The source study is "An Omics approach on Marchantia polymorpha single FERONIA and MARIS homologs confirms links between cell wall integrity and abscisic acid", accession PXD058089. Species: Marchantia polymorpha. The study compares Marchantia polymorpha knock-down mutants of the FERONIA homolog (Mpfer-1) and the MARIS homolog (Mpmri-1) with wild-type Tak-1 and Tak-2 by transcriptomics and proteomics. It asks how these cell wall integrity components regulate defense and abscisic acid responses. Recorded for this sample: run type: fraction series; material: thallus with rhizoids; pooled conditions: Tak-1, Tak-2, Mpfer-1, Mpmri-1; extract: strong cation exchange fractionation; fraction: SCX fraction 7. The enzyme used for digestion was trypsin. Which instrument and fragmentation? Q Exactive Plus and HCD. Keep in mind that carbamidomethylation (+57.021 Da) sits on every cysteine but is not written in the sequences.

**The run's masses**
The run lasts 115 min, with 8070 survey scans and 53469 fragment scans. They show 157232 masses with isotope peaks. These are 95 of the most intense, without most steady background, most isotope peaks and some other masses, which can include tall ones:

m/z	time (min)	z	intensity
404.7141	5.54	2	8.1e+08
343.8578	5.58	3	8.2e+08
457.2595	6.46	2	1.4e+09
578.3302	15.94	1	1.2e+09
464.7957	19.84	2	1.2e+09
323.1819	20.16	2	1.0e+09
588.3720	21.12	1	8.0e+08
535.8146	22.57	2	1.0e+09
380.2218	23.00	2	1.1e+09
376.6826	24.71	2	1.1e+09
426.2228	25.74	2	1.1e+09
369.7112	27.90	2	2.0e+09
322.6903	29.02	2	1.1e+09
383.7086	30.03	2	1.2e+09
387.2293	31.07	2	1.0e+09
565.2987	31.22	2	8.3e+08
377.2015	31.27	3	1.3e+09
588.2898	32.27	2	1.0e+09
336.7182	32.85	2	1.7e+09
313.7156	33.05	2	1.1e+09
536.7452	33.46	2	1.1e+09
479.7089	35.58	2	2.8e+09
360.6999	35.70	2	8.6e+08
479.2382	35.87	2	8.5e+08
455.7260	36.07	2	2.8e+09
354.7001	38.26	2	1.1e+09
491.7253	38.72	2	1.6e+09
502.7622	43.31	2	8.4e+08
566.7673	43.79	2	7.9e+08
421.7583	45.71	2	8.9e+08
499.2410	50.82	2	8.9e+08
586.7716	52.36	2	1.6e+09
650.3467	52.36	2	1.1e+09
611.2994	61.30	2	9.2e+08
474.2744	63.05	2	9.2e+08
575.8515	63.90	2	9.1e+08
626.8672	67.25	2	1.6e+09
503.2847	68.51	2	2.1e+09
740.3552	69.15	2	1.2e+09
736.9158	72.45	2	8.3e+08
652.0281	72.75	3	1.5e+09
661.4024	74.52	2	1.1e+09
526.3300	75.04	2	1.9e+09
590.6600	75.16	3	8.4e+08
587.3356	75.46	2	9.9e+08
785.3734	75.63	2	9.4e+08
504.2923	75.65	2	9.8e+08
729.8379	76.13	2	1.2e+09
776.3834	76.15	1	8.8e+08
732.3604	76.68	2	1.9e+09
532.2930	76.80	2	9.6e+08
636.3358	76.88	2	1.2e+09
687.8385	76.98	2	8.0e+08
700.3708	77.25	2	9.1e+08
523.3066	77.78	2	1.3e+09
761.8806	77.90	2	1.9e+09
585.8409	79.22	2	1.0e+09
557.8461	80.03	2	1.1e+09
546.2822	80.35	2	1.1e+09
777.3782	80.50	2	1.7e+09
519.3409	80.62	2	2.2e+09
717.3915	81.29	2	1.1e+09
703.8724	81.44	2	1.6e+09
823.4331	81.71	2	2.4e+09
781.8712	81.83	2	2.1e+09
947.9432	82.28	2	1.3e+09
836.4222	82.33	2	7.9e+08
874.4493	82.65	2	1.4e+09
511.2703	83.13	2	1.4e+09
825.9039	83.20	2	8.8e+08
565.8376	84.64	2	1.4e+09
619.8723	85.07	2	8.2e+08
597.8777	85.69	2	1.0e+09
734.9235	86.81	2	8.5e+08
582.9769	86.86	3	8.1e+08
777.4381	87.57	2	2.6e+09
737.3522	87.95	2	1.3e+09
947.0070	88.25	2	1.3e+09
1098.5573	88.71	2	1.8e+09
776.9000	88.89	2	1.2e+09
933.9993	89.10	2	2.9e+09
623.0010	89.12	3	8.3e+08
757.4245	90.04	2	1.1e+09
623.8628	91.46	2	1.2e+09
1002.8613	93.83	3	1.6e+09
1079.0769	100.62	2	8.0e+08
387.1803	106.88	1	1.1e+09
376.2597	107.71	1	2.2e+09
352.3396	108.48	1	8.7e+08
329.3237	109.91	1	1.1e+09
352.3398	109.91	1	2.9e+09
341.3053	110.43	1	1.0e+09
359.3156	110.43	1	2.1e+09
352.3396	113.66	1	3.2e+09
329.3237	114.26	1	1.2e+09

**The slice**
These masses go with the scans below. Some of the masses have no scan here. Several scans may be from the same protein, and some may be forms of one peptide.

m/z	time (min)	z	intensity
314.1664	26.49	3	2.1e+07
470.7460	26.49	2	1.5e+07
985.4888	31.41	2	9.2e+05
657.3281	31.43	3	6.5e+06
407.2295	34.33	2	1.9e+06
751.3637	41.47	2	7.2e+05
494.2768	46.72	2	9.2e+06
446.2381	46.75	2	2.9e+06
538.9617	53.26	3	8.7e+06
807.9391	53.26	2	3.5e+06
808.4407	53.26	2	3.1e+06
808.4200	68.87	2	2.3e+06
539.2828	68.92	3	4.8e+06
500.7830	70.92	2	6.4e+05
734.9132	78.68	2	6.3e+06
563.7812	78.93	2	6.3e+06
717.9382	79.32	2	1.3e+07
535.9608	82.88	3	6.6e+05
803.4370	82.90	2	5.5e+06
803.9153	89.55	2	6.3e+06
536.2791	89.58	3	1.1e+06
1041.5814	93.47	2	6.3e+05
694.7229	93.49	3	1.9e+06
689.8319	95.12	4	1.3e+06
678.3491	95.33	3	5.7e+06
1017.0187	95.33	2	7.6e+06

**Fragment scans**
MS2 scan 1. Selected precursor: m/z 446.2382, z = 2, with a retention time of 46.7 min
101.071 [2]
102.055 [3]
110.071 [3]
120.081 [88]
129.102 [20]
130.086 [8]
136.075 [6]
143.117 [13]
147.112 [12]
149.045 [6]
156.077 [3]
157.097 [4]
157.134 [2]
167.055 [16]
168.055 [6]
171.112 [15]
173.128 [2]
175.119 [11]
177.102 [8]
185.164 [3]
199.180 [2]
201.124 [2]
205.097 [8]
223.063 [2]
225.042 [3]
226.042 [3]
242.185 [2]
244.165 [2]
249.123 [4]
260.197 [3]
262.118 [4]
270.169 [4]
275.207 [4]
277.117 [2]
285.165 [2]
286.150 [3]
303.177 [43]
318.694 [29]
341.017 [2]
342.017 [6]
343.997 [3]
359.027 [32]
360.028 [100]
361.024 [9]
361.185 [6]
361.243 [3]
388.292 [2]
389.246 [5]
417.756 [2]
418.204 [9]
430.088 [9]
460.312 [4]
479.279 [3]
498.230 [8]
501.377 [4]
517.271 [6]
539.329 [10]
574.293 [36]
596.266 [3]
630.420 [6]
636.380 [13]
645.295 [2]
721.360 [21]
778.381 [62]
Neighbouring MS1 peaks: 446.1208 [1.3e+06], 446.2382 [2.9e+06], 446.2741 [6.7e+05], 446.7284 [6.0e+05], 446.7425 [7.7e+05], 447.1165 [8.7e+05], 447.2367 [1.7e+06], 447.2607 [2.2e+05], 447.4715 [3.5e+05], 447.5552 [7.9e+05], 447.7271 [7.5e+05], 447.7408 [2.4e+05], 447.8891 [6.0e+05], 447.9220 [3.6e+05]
Annotated peaks: 175.119 y_1 | 303.177 y_2 | 418.204 y_3 | 517.271 y_4 | 574.293 y_5 | 721.360 y_6 | 361.185 y_6++ | 778.381 y_7 | 171.112 b_2 | 285.165 y_2-H2O | 286.150 y_2-NH3 | 143.117 a_2 | 129.102 GV-CO internal | 157.097 GV internal | 177.102 GF-CO internal | 205.097 GF internal | 262.118 GFG internal | 101.071 imm(Q) | 120.081 imm(F)
Top hit: IGFGVDQR (near certain)
From: Cytochrome P450 (AXG93_4273s1290, A0A176VG55)

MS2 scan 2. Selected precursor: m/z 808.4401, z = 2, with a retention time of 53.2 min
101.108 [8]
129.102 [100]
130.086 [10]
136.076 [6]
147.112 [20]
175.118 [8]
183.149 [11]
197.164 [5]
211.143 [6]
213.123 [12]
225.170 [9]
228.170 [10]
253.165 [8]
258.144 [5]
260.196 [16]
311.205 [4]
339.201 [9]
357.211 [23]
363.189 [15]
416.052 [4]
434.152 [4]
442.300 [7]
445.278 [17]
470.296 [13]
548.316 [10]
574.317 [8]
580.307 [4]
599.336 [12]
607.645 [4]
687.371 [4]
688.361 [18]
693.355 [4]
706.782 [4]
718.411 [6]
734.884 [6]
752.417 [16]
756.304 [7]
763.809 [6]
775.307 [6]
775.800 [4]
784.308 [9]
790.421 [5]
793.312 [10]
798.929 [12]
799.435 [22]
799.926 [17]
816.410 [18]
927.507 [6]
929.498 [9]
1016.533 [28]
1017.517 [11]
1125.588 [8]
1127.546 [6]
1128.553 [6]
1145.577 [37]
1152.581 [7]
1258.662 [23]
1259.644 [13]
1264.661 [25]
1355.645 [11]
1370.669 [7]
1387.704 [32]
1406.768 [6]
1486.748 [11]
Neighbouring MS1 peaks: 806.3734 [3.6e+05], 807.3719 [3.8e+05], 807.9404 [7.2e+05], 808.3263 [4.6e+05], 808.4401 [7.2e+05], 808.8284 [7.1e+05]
Annotated peaks: 147.112 y_1 | 260.196 y_2 | 445.278 y_4 | 574.317 y_5 | 688.361 y_6 | 816.410 y_7 | 929.498 y_8 | 1016.533 y_9 | 1145.577 y_10 | 1258.662 y_11 | 1387.704 y_12 | 228.170 b_2 | 357.211 b_3 | 470.296 b_4 | 599.336 b_5 | 927.507 b_8 | 734.884 b_13++ | 129.102 y_1-H2O | 130.086 y_1-NH3 | 1128.553 y_10-NH3 | 1370.669 y_12-NH3 | 211.143 b_2-NH3 | 339.201 b_3-H2O | 1152.581 b_10-H2O | 101.108 a_1 | 442.300 a_4 | 798.929 prec-H2O++ | 799.435 prec-H2O++ isotope
Top hit: KVEIESLQNEGQLK with an M+1 precursor (near certain)
From: Cytochrome P450 (AXG93_4273s1290, A0A176VG55)

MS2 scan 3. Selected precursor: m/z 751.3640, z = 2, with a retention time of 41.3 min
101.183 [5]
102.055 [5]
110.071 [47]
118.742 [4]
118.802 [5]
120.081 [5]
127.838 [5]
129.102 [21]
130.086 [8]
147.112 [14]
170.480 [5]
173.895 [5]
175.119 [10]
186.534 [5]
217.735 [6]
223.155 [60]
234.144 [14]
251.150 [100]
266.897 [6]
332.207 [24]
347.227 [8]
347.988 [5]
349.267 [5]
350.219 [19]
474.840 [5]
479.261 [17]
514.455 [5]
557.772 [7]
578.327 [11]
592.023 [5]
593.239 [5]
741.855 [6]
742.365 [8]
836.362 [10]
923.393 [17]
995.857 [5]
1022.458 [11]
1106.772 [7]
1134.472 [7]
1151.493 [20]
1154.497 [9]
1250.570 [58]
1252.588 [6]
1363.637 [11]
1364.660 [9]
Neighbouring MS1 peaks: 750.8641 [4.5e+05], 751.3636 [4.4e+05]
Annotated peaks: 147.112 y_1 | 234.144 y_2 | 347.227 y_3 | 836.362 y_8 | 923.393 y_9 | 1022.458 y_10 | 1151.493 y_11 | 1250.570 y_12 | 251.150 b_2 | 350.219 b_3 | 479.261 b_4 | 578.327 b_5 | 1154.497 b_11 | 129.102 y_1-H2O | 130.086 y_1-NH3 | 1134.472 y_11-NH3 | 332.207 b_3-H2O | 223.155 a_2 | 741.855 prec-H2O++ | 102.055 imm(E) | 110.071 imm(H)
Top hit: HLVEVSGSDDDLSK with an M+1 precursor (near certain)
From: Cohesin subunit SA-3 (AXG93_1154s1680, A0A176WT40)

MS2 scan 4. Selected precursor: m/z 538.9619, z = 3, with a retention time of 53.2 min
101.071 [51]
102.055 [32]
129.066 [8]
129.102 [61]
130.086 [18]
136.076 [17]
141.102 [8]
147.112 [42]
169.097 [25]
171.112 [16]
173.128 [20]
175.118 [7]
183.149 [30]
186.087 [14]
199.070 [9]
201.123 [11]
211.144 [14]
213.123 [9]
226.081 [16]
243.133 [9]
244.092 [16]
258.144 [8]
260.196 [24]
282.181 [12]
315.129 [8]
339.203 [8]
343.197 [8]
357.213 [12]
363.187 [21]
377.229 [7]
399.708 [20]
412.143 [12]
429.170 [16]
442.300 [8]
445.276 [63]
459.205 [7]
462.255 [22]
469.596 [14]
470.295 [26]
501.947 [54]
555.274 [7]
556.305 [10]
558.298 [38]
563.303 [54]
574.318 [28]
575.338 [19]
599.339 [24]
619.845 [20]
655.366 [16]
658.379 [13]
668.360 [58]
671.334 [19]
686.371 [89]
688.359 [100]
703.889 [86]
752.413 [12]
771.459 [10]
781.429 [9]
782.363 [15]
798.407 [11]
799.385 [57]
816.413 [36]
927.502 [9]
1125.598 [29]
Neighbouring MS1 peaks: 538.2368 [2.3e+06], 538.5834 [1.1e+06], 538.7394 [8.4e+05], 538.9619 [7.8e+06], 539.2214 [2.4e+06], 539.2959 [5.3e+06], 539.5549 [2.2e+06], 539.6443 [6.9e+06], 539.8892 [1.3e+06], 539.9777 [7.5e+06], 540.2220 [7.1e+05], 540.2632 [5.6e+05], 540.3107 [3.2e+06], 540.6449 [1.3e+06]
Annotated peaks: 147.112 y_1 | 260.196 y_2 | 445.276 y_4 | 574.318 y_5 | 688.359 y_6 | 816.413 y_7 | 357.213 b_3 | 470.295 b_4 | 599.339 b_5 | 686.371 b_6 | 927.502 b_8 | 129.102 y_1-H2O | 130.086 y_1-NH3 | 556.305 y_5-H2O | 671.334 y_6-NH3 | 798.407 y_7-H2O | 799.385 y_7-NH3 | 399.708 y_7-H2O++ | 211.144 b_2-NH3 | 339.203 b_3-H2O | 668.360 b_6-H2O | 442.300 a_4 | 658.379 a_6 | 173.128 SL-CO internal | 186.087 GQ internal | 201.123 SL internal | 226.081 NE-H2O internal | 243.133 EI internal | 244.092 NE internal | 315.129 EGQ internal | 429.170 QNEG internal | 459.205 EIES internal | 101.071 imm(Q) | 102.055 imm(E)
Top hit: KVEIESLQNEGQLK (near certain)
From: Cytochrome P450 (AXG93_4273s1290, A0A176VG55)

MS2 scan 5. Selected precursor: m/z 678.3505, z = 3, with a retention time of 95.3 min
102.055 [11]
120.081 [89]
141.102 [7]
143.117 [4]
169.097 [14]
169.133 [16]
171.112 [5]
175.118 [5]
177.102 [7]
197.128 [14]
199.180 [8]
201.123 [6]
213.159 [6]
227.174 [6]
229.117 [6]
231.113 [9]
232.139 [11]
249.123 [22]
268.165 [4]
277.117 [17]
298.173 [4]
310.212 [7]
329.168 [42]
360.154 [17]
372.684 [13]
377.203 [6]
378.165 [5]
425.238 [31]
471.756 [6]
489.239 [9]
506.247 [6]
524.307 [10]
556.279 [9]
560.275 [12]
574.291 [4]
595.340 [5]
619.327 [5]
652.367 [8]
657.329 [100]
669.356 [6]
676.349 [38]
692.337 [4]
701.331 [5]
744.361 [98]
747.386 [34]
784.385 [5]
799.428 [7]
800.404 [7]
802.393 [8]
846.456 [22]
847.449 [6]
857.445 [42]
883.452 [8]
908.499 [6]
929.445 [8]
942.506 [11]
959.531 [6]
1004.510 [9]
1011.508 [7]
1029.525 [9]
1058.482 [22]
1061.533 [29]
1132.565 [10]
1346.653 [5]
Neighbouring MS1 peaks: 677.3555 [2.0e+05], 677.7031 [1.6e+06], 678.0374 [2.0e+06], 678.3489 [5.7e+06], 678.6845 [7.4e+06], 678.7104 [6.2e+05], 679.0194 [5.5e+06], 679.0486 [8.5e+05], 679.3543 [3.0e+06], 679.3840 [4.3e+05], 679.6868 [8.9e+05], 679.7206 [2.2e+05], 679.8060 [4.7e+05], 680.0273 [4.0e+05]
Annotated peaks: 175.118 y_1 | 232.139 y_2 | 489.239 y_4 | 560.275 y_5 | 657.329 y_6 | 329.168 y_6++ | 744.361 y_7 | 372.684 y_7++ | 857.445 y_8 | 1004.510 y_9 | 1061.533 y_10 | 1132.565 y_11 | 1346.653 y_13 | 277.117 b_2 | 378.165 b_3 | 802.393 b_7 | 1029.525 b_10 | 360.154 b_3-H2O | 556.279 b_5-H2O | 669.356 b_6-H2O | 784.385 b_7-H2O | 883.452 b_8-H2O | 1011.508 b_10-H2O | 102.055 a_1 | 249.123 a_2 | 141.102 PA-CO internal | 143.117 VA-CO internal | 169.097 PA internal | 169.133 PV-CO internal | 171.112 VA internal | 197.128 PV internal | 201.123 LS internal | 213.159 VI internal | 229.117 ID internal | 298.173 TPV internal | 310.212 PVI internal | 425.238 PVID internal | 524.307 PVIDV internal | 595.340 PVIDVA internal | 120.081 imm(F)
Top hit: EFTPVIDVAGFLSPAQEGR (near certain)
From: TPM domain-containing protein (AXG93_500s1020, A0A176WU07)

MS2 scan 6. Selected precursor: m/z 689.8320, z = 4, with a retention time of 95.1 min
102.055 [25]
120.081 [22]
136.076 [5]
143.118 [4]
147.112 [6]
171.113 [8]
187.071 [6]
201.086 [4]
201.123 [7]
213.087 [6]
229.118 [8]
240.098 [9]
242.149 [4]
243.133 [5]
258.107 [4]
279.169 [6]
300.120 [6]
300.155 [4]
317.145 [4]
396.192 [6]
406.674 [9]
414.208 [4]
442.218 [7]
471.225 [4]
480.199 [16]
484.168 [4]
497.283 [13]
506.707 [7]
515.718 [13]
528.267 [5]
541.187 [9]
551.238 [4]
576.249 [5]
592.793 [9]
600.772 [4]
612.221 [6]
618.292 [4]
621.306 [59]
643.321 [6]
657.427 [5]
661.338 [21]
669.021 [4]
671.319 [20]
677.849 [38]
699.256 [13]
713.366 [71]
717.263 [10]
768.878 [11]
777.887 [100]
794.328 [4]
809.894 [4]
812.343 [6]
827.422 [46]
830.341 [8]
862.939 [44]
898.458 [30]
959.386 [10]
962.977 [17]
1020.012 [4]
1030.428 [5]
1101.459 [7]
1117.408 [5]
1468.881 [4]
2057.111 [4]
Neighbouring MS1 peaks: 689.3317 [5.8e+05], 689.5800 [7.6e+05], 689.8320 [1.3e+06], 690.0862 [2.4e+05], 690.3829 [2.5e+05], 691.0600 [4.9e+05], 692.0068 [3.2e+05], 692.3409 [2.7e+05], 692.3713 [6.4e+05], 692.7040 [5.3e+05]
Annotated peaks: 497.283 y_5 | 528.267 y_9++ | 592.793 y_10++ | 621.306 y_11++ | 677.849 y_12++ | 713.366 y_13++ | 777.887 y_14++ | 827.422 y_15++ | 862.939 y_16++ | 898.458 y_17++ | 962.977 y_18++ | 258.107 b_2 | 717.263 b_7 | 830.341 b_8 | 959.386 b_9 | 1030.428 b_10 | 1101.459 b_11 | 768.878 y_14-H2O++ | 240.098 b_2-H2O | 541.187 b_5-H2O | 612.221 b_6-H2O | 699.256 b_7-H2O | 812.343 b_8-H2O | 102.055 a_1 | 143.118 AV-CO internal | 171.113 AV internal | 187.071 GE internal | 201.086 EA internal | 201.123 SI internal | 229.118 VE internal | 242.149 AAV internal | 243.133 IE internal | 300.155 AVE internal
Top hit: EQGEDASIEAAVEAIGECLREPAGPR with an M+2 precursor (near certain)
From: TPM domain-containing protein (AXG93_500s1020, A0A176WU07)

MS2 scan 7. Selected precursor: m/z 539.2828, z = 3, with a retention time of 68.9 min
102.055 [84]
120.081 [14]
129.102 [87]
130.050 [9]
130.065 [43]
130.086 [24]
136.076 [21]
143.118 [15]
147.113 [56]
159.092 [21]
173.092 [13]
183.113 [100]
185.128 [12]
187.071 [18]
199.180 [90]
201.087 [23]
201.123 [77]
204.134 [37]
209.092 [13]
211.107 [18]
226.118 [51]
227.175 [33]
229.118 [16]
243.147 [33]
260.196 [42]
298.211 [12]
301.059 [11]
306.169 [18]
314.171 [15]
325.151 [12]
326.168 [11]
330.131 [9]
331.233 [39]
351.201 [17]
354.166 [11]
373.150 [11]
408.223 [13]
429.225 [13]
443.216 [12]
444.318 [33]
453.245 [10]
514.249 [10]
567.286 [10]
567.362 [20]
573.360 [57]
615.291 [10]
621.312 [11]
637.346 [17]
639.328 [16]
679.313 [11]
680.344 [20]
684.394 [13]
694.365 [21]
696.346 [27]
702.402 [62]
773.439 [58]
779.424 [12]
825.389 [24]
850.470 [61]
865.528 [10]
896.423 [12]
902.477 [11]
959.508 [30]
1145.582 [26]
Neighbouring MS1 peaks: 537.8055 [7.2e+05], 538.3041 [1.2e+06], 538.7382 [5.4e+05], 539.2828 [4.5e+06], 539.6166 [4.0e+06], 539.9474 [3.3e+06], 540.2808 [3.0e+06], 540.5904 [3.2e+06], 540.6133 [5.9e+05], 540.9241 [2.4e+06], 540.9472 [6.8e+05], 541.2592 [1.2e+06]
Annotated peaks: 147.113 y_1 | 260.196 y_2 | 331.233 y_3 | 444.318 y_4 | 573.360 y_5 | 702.402 y_6 | 773.439 y_7 | 902.477 y_8 | 959.508 y_9 | 1145.582 y_10 | 637.346 y_11++ | 694.365 y_12++ | 229.118 b_2 | 129.102 y_1-H2O | 130.086 y_1-NH3 | 684.394 y_6-H2O | 211.107 b_2-H2O | 325.151 b_3-H2O | 453.245 b_4-H2O | 639.328 b_5-H2O | 696.346 b_6-H2O | 825.389 b_7-H2O | 896.423 b_8-H2O | 102.055 a_1 | 201.123 a_2 | 173.092 EA-CO internal | 185.128 LA internal | 187.071 GE internal | 201.087 EA internal | 243.147 NK internal | 298.211 LAL internal | 314.171 ELA internal | 330.131 EAE internal | 373.150 WGE internal | 429.225 NKW internal | 443.216 AEEL internal | 159.092 imm(W)
Top hit: EVNKWGEAEELALK (near certain)
From: Chalcone-flavonone isomerase family protein (Mp_6g05290, A0AAF6BNR7)

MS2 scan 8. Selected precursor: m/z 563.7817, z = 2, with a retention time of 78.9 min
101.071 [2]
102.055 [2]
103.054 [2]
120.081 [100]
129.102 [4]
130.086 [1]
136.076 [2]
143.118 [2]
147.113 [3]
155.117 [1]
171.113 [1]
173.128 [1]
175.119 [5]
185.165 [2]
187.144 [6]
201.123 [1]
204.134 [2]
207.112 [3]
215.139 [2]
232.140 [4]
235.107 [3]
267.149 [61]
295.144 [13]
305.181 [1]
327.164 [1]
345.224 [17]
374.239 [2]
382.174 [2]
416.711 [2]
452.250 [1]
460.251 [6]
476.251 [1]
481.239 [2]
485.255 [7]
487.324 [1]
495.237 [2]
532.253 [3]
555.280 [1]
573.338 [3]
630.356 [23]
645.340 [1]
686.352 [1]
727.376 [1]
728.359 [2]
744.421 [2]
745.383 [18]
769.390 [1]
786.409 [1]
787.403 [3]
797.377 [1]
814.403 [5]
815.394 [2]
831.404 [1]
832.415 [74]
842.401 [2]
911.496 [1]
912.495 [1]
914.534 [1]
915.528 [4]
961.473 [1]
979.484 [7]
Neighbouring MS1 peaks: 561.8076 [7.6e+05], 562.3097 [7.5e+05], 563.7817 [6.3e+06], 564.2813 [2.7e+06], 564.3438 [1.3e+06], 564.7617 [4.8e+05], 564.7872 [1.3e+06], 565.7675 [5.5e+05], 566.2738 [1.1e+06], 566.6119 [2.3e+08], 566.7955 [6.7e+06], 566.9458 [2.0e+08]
Annotated peaks: 175.119 y_1 | 232.140 y_2 | 345.224 y_3 | 460.251 y_4 | 573.338 y_5 | 630.356 y_6 | 745.383 y_7 | 832.415 y_8 | 416.711 y_8++ | 979.484 y_9 | 295.144 b_2 | 382.174 b_3 | 727.376 y_7-H2O | 728.359 y_7-NH3 | 814.403 y_8-H2O | 815.394 y_8-NH3 | 961.473 y_9-H2O | 481.239 y_9-H2O++ | 267.149 a_2 | 143.118 GL-CO internal | 171.113 GL internal | 207.112 FS-CO internal | 235.107 FS internal | 120.081 imm(F)
Top hit: FFSN(deam)GLDLGR (near certain)
From: Delta(3)-Delta(2)-enoyl-CoA isomerase (Mp_6g16330, A0AAF6BSN4)

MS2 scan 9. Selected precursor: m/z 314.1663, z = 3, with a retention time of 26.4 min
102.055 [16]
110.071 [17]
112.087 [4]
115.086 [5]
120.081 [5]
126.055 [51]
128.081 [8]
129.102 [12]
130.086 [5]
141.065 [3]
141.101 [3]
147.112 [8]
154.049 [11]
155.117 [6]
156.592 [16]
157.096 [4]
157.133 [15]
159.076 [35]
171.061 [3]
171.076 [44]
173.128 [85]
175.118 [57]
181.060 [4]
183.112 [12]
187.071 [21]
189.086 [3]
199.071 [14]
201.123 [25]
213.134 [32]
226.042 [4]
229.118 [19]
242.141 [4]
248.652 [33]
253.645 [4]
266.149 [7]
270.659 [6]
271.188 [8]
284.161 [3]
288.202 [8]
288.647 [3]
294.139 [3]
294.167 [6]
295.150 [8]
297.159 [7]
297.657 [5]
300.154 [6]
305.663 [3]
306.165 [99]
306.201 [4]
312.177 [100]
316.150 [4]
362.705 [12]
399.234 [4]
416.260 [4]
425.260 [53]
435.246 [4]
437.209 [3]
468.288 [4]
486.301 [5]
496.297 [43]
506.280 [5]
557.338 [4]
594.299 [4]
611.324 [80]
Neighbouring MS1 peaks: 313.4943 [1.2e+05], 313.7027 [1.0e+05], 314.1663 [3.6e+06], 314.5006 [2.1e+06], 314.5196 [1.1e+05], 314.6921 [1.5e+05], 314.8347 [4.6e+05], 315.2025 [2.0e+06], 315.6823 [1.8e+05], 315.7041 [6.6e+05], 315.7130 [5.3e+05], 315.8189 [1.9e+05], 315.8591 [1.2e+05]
Annotated peaks: 175.118 y_1 | 312.177 y_2 | 156.592 y_2++ | 425.260 y_3 | 213.134 y_3++ | 496.297 y_4 | 248.652 y_4++ | 611.324 y_5 | 306.165 y_5++ | 362.705 y_6++ | 242.141 y_6+++ | 294.167 y_2-H2O | 295.150 y_2-NH3 | 594.299 y_5-NH3 | 297.159 y_5-H2O++ | 199.071 b_2-H2O | 102.055 a_1 | 189.086 a_2 | 159.076 DA-CO internal | 173.128 SI-CO internal | 183.112 SI-H2O internal | 187.071 DA internal | 201.123 SI internal | 229.118 ID internal | 300.154 IDA internal | 316.150 SID internal | 437.209 DAIH internal | 110.071 imm(H) | 112.087 imm(R-NH3)
Top hit: ESIDAIHR (near certain)
From: Delta(3)-Delta(2)-enoyl-CoA isomerase (Mp_6g16330, A0AAF6BSN4)

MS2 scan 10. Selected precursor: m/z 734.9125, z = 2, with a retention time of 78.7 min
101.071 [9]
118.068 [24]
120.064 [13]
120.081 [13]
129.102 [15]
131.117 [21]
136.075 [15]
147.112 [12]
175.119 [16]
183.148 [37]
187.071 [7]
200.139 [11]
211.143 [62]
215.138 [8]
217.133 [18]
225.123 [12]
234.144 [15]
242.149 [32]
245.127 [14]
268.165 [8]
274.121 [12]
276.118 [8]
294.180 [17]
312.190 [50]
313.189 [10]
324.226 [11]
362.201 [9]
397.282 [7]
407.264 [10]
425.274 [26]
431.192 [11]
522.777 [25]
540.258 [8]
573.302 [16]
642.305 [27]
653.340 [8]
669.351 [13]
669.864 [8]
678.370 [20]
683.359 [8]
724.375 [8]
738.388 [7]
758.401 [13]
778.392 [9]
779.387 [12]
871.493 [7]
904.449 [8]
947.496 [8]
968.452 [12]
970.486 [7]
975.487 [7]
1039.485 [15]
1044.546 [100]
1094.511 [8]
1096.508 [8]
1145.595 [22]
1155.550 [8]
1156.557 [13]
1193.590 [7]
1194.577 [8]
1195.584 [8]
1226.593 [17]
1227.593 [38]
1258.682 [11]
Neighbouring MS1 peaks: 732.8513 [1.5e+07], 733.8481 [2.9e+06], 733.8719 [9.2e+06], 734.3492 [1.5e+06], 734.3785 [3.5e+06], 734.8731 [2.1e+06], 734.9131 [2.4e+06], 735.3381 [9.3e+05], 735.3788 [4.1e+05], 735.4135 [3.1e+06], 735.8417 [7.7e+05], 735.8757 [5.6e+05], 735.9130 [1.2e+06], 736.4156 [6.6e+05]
Annotated peaks: 147.112 y_1 | 234.144 y_2 | 362.201 y_3 | 947.496 y_9 | 1044.546 y_10 | 522.777 y_10++ | 1145.595 y_11 | 573.302 y_11++ | 1258.682 y_12 | 678.370 y_13++ | 211.143 b_2 | 324.226 b_3 | 425.274 b_4 | 129.102 y_1-H2O | 407.264 b_4-H2O | 183.148 a_2 | 397.282 a_4 | 294.180 PLT-H2O internal | 312.190 PLT internal | 101.071 imm(Q)
Top hit: IPLTPGMNGLIQSK (near certain)
From: Delta(3)-Delta(2)-enoyl-CoA isomerase (Mp_6g16330, A0AAF6BSN4)

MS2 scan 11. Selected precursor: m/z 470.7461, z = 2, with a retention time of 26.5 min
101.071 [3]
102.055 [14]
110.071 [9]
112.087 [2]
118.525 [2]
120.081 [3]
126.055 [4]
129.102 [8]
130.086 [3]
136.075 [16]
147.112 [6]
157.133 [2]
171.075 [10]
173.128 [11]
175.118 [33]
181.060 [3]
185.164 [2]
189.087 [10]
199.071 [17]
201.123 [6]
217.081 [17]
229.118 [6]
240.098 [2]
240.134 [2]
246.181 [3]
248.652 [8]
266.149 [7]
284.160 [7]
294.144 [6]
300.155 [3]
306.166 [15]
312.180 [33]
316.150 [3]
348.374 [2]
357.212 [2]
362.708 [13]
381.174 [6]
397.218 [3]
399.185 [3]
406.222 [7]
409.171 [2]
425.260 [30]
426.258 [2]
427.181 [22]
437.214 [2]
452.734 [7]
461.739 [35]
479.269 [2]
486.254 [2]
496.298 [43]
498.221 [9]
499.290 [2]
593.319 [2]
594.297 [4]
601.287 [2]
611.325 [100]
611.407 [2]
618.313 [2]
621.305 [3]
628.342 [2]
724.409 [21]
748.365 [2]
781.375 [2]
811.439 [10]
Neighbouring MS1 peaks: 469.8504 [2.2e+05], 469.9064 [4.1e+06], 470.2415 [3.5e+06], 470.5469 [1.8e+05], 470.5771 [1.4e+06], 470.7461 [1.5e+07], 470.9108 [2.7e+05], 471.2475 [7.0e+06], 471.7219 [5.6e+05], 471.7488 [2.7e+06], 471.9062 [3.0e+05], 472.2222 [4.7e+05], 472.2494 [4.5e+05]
Same neutral mass as scan 9, at another charge and at about the same time. Shared peaks include that scan's y_1, y_2, y_3, y_4, y_4++, y_5, y_5++ and y_6++.
Annotated peaks: 175.118 y_1 | 312.180 y_2 | 425.260 y_3 | 496.298 y_4 | 248.652 y_4++ | 611.325 y_5 | 306.166 y_5++ | 724.409 y_6 | 362.708 y_6++ | 811.439 y_7 | 406.222 y_7++ | 217.081 b_2 | 479.269 y_4-NH3 | 593.319 y_5-H2O | 594.297 y_5-NH3 | 397.218 y_7-H2O++ | 199.071 b_2-H2O | 427.181 b_4-H2O | 498.221 b_5-H2O | 748.365 b_7-H2O | 102.055 a_1 | 189.087 a_2 | 461.739 prec-H2O++ | 173.128 SI-CO internal | 201.123 SI internal | 229.118 ID internal | 300.155 IDA internal | 316.150 SID internal | 437.214 DAIH internal | 110.071 imm(H) | 112.087 imm(R-NH3)
Top hit: ESIDAIHR (near certain)
From: Delta(3)-Delta(2)-enoyl-CoA isomerase (Mp_6g16330, A0AAF6BSN4)

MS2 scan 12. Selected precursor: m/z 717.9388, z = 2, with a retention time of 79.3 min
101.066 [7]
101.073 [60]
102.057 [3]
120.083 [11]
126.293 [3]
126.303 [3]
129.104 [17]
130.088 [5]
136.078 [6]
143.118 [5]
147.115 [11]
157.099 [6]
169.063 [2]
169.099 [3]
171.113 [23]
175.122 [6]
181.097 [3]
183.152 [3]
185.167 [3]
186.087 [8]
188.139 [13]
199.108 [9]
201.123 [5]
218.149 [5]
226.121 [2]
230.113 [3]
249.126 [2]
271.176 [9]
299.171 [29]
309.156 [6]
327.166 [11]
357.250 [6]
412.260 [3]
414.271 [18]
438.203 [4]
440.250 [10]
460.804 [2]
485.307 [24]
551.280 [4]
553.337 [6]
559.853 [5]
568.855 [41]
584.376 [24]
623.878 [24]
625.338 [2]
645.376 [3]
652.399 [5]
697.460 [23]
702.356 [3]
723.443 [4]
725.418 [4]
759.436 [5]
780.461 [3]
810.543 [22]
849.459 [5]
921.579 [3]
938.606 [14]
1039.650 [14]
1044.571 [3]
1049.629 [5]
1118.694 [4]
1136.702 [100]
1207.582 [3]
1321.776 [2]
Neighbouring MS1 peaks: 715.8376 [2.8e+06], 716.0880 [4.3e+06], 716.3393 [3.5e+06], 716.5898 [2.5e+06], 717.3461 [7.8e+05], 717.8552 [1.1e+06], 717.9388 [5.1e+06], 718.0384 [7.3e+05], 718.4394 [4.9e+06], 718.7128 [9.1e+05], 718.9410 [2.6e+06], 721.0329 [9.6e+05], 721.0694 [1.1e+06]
Annotated peaks: 147.115 y_1 | 357.250 y_3 | 414.271 y_4 | 485.307 y_5 | 584.376 y_6 | 697.460 y_7 | 810.543 y_8 | 938.606 y_9 | 1039.650 y_10 | 1136.702 y_11 | 568.855 y_11++ | 1321.776 y_13 | 171.113 b_2 | 299.171 b_3 | 130.088 y_1-NH3 | 921.579 y_9-NH3 | 1118.694 y_11-H2O | 559.853 y_11-H2O++ | 623.878 y_12-H2O++ | 143.118 a_2 | 271.176 a_3 | 181.097 PT-H2O internal | 186.087 GQ internal | 199.108 PT internal | 230.113 TQ internal | 309.156 QPT-H2O internal | 327.166 QPT internal | 440.250 PTQL internal | 553.337 PTQLI internal | 652.399 PTQLIV internal
Top hit: LGQPTQLIVAGPLK (near certain)
From: diphthine methyl ester synthase (AXG93_4019s1080, A0A176WKM6)

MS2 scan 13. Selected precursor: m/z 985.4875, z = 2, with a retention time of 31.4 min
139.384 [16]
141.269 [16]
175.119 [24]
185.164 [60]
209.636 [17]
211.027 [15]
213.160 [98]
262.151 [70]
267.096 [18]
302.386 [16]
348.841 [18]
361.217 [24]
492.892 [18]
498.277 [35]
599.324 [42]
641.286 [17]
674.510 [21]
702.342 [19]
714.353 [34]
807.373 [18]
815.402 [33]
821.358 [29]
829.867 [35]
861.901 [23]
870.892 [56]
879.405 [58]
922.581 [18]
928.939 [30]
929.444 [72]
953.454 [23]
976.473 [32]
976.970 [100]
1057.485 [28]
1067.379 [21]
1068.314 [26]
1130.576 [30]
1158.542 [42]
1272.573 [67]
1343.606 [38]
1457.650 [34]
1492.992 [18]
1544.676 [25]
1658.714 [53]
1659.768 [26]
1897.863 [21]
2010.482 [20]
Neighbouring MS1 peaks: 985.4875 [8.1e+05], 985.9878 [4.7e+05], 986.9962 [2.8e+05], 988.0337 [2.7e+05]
Annotated peaks: 175.119 y_1 | 262.151 y_2 | 361.217 y_3 | 498.277 y_4 | 599.324 y_5 | 714.353 y_6 | 815.402 y_7 | 929.444 y_8 | 1057.485 y_9 | 1158.542 y_10 | 1272.573 y_11 | 1343.606 y_12 | 1457.650 y_13 | 1544.676 y_14 | 1658.714 y_15 | 829.867 y_15++ | 879.405 y_16++ | 928.939 y_17++ | 213.160 b_2 | 821.358 y_15-NH3++ | 870.892 y_16-NH3++ | 185.164 a_2 | 976.473 prec-H2O++ | 976.970 prec-NH3++
Top hit: IVVNSNANTQNTDTHVSR (near certain)
From: non-specific serine/threonine protein kinase (AXG93_2528s1250, A0A176WNW1)

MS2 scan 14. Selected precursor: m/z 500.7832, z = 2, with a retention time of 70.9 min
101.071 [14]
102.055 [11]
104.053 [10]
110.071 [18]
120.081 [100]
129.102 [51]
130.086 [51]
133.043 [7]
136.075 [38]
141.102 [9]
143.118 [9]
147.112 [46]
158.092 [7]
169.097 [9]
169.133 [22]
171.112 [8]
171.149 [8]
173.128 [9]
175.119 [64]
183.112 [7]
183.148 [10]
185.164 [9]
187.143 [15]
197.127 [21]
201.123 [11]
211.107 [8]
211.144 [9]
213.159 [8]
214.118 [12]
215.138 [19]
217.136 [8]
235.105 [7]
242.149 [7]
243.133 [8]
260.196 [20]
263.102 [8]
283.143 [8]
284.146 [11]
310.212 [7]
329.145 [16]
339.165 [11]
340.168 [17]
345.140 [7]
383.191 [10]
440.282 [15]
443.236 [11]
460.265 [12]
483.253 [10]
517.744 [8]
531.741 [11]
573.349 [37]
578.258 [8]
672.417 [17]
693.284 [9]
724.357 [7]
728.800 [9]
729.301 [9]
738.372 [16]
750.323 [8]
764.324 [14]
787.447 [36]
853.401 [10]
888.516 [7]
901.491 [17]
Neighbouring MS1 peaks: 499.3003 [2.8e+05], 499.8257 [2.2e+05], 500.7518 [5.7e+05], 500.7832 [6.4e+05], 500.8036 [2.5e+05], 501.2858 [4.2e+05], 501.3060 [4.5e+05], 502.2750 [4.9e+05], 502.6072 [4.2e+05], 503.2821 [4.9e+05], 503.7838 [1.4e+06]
Annotated peaks: 175.119 y_1 | 460.265 y_3 | 573.349 y_4 | 672.417 y_5 | 787.447 y_6 | 901.491 y_7 | 214.118 b_2 | 329.145 b_3 | 158.092 y_1-NH3 | 443.236 y_3-NH3
Top hit: VNDVLVWR (near certain)
From: F-box domain-containing protein (AXG93_3506s1230, A0A176VKG2)

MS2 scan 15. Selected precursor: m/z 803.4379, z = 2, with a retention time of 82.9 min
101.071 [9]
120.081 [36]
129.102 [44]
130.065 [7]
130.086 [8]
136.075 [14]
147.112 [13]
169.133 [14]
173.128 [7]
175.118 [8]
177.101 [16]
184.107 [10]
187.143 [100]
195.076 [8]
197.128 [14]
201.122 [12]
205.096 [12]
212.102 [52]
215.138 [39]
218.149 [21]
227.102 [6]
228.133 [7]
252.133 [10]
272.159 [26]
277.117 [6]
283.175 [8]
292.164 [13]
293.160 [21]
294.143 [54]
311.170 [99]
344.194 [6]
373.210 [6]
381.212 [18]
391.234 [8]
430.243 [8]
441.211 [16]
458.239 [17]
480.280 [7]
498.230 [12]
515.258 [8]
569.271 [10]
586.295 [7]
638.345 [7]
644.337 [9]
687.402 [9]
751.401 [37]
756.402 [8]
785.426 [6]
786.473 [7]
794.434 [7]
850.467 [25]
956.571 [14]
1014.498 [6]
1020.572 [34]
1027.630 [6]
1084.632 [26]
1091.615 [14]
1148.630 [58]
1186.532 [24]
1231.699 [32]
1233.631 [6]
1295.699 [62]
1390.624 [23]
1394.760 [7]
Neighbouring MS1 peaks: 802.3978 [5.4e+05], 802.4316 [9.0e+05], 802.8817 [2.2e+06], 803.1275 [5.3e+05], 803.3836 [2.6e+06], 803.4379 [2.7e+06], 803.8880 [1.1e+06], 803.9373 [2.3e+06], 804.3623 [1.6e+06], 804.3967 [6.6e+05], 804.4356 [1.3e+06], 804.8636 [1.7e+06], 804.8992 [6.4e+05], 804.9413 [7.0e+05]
Annotated peaks: 147.112 y_1 | 751.401 y_7 | 850.467 y_8 | 1020.572 y_10 | 1091.615 y_11 | 1148.630 y_12 | 1295.699 y_13 | 1394.760 y_14 | 212.102 b_2 | 311.170 b_3 | 458.239 b_4 | 515.258 b_5 | 586.295 b_6 | 756.402 b_8 | 129.102 y_1-H2O | 130.086 y_1-NH3 | 687.402 y_7-CH4SO | 786.473 y_8-CH4SO | 956.571 y_10-CH4SO | 1084.632 y_12-CH4SO | 1231.699 y_13-CH4SO | 195.076 b_2-NH3 | 293.160 b_3-H2O | 294.143 b_3-NH3 | 441.211 b_4-NH3 | 498.230 b_5-NH3 | 569.271 b_6-NH3 | 184.107 a_2 | 283.175 a_3 | 430.243 a_4 | 794.434 prec-H2O++ | 169.133 PV-CO internal | 173.128 LS-CO internal | 177.101 FG-CO internal | 197.128 PV internal | 201.122 LS internal | 205.096 FG internal | 344.194 PVF internal | 120.081 imm(F)
Top hit: NPVFGAGLVGTM(ox)LSVK (near certain)
From: Chalcone-flavonone isomerase family protein (Mp_6g05290, A0AAF6BNR7)

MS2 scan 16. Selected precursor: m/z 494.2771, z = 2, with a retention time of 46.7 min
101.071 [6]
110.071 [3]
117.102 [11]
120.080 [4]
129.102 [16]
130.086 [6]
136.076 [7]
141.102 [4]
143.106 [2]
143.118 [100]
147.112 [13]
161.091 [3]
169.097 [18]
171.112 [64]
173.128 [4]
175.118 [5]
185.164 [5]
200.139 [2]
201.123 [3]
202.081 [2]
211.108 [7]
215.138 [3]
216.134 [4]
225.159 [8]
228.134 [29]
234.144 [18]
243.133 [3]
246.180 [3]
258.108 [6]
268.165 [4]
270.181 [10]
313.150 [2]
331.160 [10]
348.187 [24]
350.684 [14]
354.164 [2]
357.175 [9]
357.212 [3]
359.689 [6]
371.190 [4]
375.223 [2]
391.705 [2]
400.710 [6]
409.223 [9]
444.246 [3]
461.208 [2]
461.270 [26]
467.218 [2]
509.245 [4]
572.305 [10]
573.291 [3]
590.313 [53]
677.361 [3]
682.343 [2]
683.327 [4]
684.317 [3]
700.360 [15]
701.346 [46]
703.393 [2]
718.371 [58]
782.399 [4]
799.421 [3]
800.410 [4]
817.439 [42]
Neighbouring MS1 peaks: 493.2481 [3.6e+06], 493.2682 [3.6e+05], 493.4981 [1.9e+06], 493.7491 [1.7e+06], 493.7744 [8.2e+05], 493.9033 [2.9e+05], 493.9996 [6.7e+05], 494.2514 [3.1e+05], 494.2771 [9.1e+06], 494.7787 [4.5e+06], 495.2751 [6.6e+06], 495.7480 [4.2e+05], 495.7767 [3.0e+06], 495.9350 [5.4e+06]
Annotated peaks: 147.112 y_1 | 234.144 y_2 | 348.187 y_3 | 461.270 y_4 | 590.313 y_5 | 718.371 y_6 | 359.689 y_6++ | 817.439 y_7 | 409.223 y_7++ | 171.112 b_2 | 270.181 b_3 | 129.102 y_1-H2O | 130.086 y_1-NH3 | 216.134 y_2-H2O | 331.160 y_3-NH3 | 444.246 y_4-NH3 | 572.305 y_5-H2O | 573.291 y_5-NH3 | 700.360 y_6-H2O | 701.346 y_6-NH3 | 350.684 y_6-H2O++ | 800.410 y_7-NH3 | 400.710 y_7-NH3++ | 143.118 a_2 | 200.139 VQ-CO internal | 202.081 NS internal | 215.138 EL-CO internal | 228.134 VQ internal | 243.133 EL internal | 258.108 QE internal | 357.175 VQE internal | 371.190 QEL internal | 101.071 imm(Q)
Top hit: GLVQELNSK (near certain)
From: GDSL esterase/lipase (MARPO_0012s0165, A0A2R6XJF0)

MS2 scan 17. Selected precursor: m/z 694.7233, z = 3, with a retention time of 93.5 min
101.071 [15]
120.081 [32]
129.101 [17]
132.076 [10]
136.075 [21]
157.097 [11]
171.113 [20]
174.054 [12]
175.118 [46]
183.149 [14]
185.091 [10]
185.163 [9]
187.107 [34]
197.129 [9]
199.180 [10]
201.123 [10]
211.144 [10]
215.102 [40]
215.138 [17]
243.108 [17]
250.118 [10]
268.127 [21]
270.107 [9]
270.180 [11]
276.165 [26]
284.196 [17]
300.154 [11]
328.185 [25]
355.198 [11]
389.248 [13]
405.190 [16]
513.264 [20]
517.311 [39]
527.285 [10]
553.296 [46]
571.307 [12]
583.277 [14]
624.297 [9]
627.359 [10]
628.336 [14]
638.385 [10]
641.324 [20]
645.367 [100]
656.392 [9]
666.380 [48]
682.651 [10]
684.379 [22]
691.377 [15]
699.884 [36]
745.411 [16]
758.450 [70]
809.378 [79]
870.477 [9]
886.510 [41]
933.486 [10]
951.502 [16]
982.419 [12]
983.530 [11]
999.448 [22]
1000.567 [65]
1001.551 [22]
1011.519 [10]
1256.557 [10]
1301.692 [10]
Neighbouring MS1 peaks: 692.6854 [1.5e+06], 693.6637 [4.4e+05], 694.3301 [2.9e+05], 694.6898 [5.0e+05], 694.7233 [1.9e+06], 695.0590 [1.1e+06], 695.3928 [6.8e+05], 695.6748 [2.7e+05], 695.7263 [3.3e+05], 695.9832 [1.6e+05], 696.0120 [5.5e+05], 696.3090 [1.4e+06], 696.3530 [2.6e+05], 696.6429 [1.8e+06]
Annotated peaks: 175.118 y_1 | 276.165 y_2 | 389.248 y_3 | 517.311 y_4 | 645.367 y_5 | 758.450 y_6 | 886.510 y_7 | 699.884 y_12++ | 171.113 b_2 | 284.196 b_3 | 571.307 b_6 | 684.379 b_7 | 627.359 y_5-H2O | 628.336 y_5-NH3 | 983.530 y_8-NH3 | 691.377 y_12-NH3++ | 553.296 b_6-H2O | 666.380 b_7-H2O | 951.502 b_10-H2O | 656.392 a_7 | 157.097 PS-CO internal | 183.149 IP-CO internal | 185.091 PS internal | 197.129 TI-H2O internal | 211.144 IP internal | 215.138 TI internal | 243.108 NQ internal | 300.154 GLE internal | 513.264 PSTIN internal | 641.324 PSTINQ internal | 101.071 imm(Q)
Top hit: LGLEGTIPSTINQLQQLTR (near certain)
From: non-specific serine/threonine protein kinase (AXG93_2528s1250, A0A176WNW1)

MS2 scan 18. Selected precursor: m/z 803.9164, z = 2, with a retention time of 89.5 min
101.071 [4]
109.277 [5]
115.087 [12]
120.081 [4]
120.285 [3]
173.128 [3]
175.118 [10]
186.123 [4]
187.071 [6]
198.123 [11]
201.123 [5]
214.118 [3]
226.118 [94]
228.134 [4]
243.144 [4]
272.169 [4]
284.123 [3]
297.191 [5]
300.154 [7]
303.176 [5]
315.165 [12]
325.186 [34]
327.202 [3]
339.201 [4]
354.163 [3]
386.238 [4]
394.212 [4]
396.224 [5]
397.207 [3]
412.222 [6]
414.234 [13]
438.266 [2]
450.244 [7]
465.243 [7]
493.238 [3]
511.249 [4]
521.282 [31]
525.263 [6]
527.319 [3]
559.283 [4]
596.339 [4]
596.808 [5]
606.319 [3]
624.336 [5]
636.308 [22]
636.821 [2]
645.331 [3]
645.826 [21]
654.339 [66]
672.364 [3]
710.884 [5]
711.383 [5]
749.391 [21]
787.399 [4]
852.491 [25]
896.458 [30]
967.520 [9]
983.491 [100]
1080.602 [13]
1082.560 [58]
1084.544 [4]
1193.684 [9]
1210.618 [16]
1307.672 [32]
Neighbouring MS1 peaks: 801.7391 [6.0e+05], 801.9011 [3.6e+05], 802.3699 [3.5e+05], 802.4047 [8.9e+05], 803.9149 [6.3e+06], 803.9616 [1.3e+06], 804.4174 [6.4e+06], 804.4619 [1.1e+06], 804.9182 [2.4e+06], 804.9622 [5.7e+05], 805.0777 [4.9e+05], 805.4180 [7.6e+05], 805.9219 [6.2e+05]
Annotated peaks: 175.118 y_1 | 303.176 y_2 | 450.244 y_3 | 521.282 y_4 | 636.308 y_5 | 749.391 y_6 | 896.458 y_7 | 983.491 y_8 | 1082.560 y_9 | 1210.618 y_10 | 1307.672 y_11 | 654.339 y_11++ | 710.884 y_12++ | 187.071 b_2 | 300.154 b_3 | 397.207 b_4 | 525.263 b_5 | 624.336 b_6 | 596.808 y_10-H2O++ | 645.331 y_11-H2O++ | 645.826 y_11-NH3++ | 606.319 b_6-H2O | 596.339 a_6 | 198.123 PQ-CO internal | 226.118 PQ internal | 228.134 QV internal | 325.186 PQV internal | 339.201 LPQ internal | 438.266 LPQV internal | 559.283 PQVSF internal | 101.071 imm(Q) | 120.081 imm(F) | 711.383 y_12++ isotope
Top hit: ADLPQVSFIDAFQR (near certain)
From: Cytochrome P450 (AXG93_4273s1290, A0A176VG55)
Likely also present: SLNVLLDPALEAVPR, charge 2, m/z 803.96; its peaks: 201.123 b_2 | 272.169 y_2 | 315.165 b_3 | 414.234 b_4 | 527.319 b_5 | 852.491 y_8 | 967.520 y_9 | 1080.602 y_10 | 1193.684 y_11

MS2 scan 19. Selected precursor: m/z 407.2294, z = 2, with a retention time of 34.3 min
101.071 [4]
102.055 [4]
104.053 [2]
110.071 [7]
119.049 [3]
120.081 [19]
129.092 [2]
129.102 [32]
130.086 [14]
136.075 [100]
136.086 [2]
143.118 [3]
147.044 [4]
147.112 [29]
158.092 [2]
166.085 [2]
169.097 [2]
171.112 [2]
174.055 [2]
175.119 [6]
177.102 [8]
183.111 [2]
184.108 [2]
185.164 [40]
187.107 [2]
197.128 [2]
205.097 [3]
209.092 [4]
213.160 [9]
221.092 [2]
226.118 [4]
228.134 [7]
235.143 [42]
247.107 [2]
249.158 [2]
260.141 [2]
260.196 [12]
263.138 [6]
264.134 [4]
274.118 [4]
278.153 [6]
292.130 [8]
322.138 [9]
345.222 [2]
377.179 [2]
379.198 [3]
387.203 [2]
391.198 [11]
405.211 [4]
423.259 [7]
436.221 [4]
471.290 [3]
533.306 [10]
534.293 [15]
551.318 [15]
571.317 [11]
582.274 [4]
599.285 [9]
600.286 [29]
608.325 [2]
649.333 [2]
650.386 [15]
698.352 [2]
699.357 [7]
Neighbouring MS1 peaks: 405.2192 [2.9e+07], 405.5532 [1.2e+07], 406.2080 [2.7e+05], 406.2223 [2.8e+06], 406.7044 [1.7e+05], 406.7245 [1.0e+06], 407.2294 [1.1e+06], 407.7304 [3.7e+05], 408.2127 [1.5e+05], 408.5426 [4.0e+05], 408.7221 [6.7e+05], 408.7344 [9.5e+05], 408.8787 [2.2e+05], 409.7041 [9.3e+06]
Annotated peaks: 147.112 y_1 | 278.153 y_2 | 379.198 y_3 | 436.221 y_4 | 599.285 y_5 | 698.352 y_6 | 213.160 b_2 | 534.293 b_5 | 129.102 y_1-H2O | 130.086 y_1-NH3 | 260.141 y_2-H2O | 185.164 a_2 | 221.092 YG internal | 235.143 VY-CO internal | 263.138 VY internal | 322.138 YGT internal | 104.053 imm(M) | 136.075 imm(Y) | 600.286 y_5 isotope | 699.357 y_6 isotope
Top hit: LVYGTMK with an M+2 precursor (very likely)
From: Delta(3)-Delta(2)-enoyl-CoA isomerase (Mp_6g16330, A0AAF6BSN4)

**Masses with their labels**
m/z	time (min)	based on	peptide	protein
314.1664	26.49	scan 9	ESIDAIHR	Delta(3)-Delta(2)-enoyl-CoA isomerase (A0AAF6BSN4)
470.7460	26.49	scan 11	ESIDAIHR	Delta(3)-Delta(2)-enoyl-CoA isomerase (A0AAF6BSN4)
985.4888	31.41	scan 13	IVVNSNANTQNTDTHVSR	non-specific serine/threonine protein kinase (A0A176WNW1)
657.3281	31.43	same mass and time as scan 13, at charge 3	IVVNSNANTQNTDTHVSR	non-specific serine/threonine protein kinase (A0A176WNW1)
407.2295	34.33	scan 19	LVYGTMK with an M+2 precursor	Delta(3)-Delta(2)-enoyl-CoA isomerase (A0AAF6BSN4)
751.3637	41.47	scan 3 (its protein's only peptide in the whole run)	HLVEVSGSDDDLSK with an M+1 precursor	Cohesin subunit SA-3 (A0A176WT40) (rests on one peptide)
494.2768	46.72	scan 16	GLVQELNSK	GDSL esterase/lipase (A0A2R6XJF0)
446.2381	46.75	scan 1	IGFGVDQR	Cytochrome P450 (A0A176VG55)
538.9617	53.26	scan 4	KVEIESLQNEGQLK	Cytochrome P450 (A0A176VG55)
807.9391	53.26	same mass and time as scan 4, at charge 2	KVEIESLQNEGQLK	Cytochrome P450 (A0A176VG55)
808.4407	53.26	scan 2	KVEIESLQNEGQLK with an M+1 precursor	Cytochrome P450 (A0A176VG55)
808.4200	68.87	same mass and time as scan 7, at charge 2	EVNKWGEAEELALK	Chalcone-flavonone isomerase family protein (A0AAF6BNR7)
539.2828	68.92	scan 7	EVNKWGEAEELALK	Chalcone-flavonone isomerase family protein (A0AAF6BNR7)
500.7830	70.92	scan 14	VNDVLVWR	F-box domain-containing protein (A0A176VKG2)
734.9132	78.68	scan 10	IPLTPGMNGLIQSK	Delta(3)-Delta(2)-enoyl-CoA isomerase (A0AAF6BSN4)
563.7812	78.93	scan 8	FFSN(deam)GLDLGR	Delta(3)-Delta(2)-enoyl-CoA isomerase (A0AAF6BSN4)
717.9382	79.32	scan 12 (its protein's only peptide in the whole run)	LGQPTQLIVAGPLK	diphthine methyl ester synthase (A0A176WKM6) (rests on one peptide)
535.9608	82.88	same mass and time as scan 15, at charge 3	NPVFGAGLVGTM(ox)LSVK	Chalcone-flavonone isomerase family protein (A0AAF6BNR7)
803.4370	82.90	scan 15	NPVFGAGLVGTM(ox)LSVK	Chalcone-flavonone isomerase family protein (A0AAF6BNR7)
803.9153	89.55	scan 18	ADLPQVSFIDAFQR	Cytochrome P450 (A0A176VG55)
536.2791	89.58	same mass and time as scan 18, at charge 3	ADLPQVSFIDAFQR	Cytochrome P450 (A0A176VG55)
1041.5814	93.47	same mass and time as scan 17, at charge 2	LGLEGTIPSTINQLQQLTR	non-specific serine/threonine protein kinase (A0A176WNW1)
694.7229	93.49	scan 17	LGLEGTIPSTINQLQQLTR	non-specific serine/threonine protein kinase (A0A176WNW1)
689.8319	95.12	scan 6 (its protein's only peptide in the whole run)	EQGEDASIEAAVEAIGECLREPAGPR with an M+2 precursor	TPM domain-containing protein (A0A176WU07) (rests on one peptide)
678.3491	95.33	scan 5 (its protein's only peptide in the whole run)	EFTPVIDVAGFLSPAQEGR	TPM domain-containing protein (A0A176WU07) (rests on one peptide)
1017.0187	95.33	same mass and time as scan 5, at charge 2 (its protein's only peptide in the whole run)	EFTPVIDVAGFLSPAQEGR	TPM domain-containing protein (A0A176WU07) (rests on one peptide)

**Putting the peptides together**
- Scans 1, 2, 4 and 18: 3 peptides of Cytochrome P450 (AXG93_4273s1290, A0A176VG55). These scans cover residues 188-195, 199-212 and 259-272 of its 509 residues.
- Scans 5 and 6: 2 peptides of TPM domain-containing protein (AXG93_500s1020, A0A176WU07). These scans cover residues 24-42 and 128-153 of its 159 residues.
- Scans 7 and 15: 2 peptides of Chalcone-flavonone isomerase family protein (Mp_6g05290, A0AAF6BNR7). These scans cover residues 171-184 and 230-245 of its 279 residues.
- Scans 8, 9, 10, 11 and 19: 4 peptides of Delta(3)-Delta(2)-enoyl-CoA isomerase (Mp_6g16330, A0AAF6BSN4). These scans cover residues 30-37, 59-68, 137-150 and 206-212 of its 240 residues.
- Scans 13 and 17: 2 peptides of non-specific serine/threonine protein kinase (AXG93_2528s1250, A0A176WNW1). These scans cover residues 277-295 and 775-792 of its 1165 residues.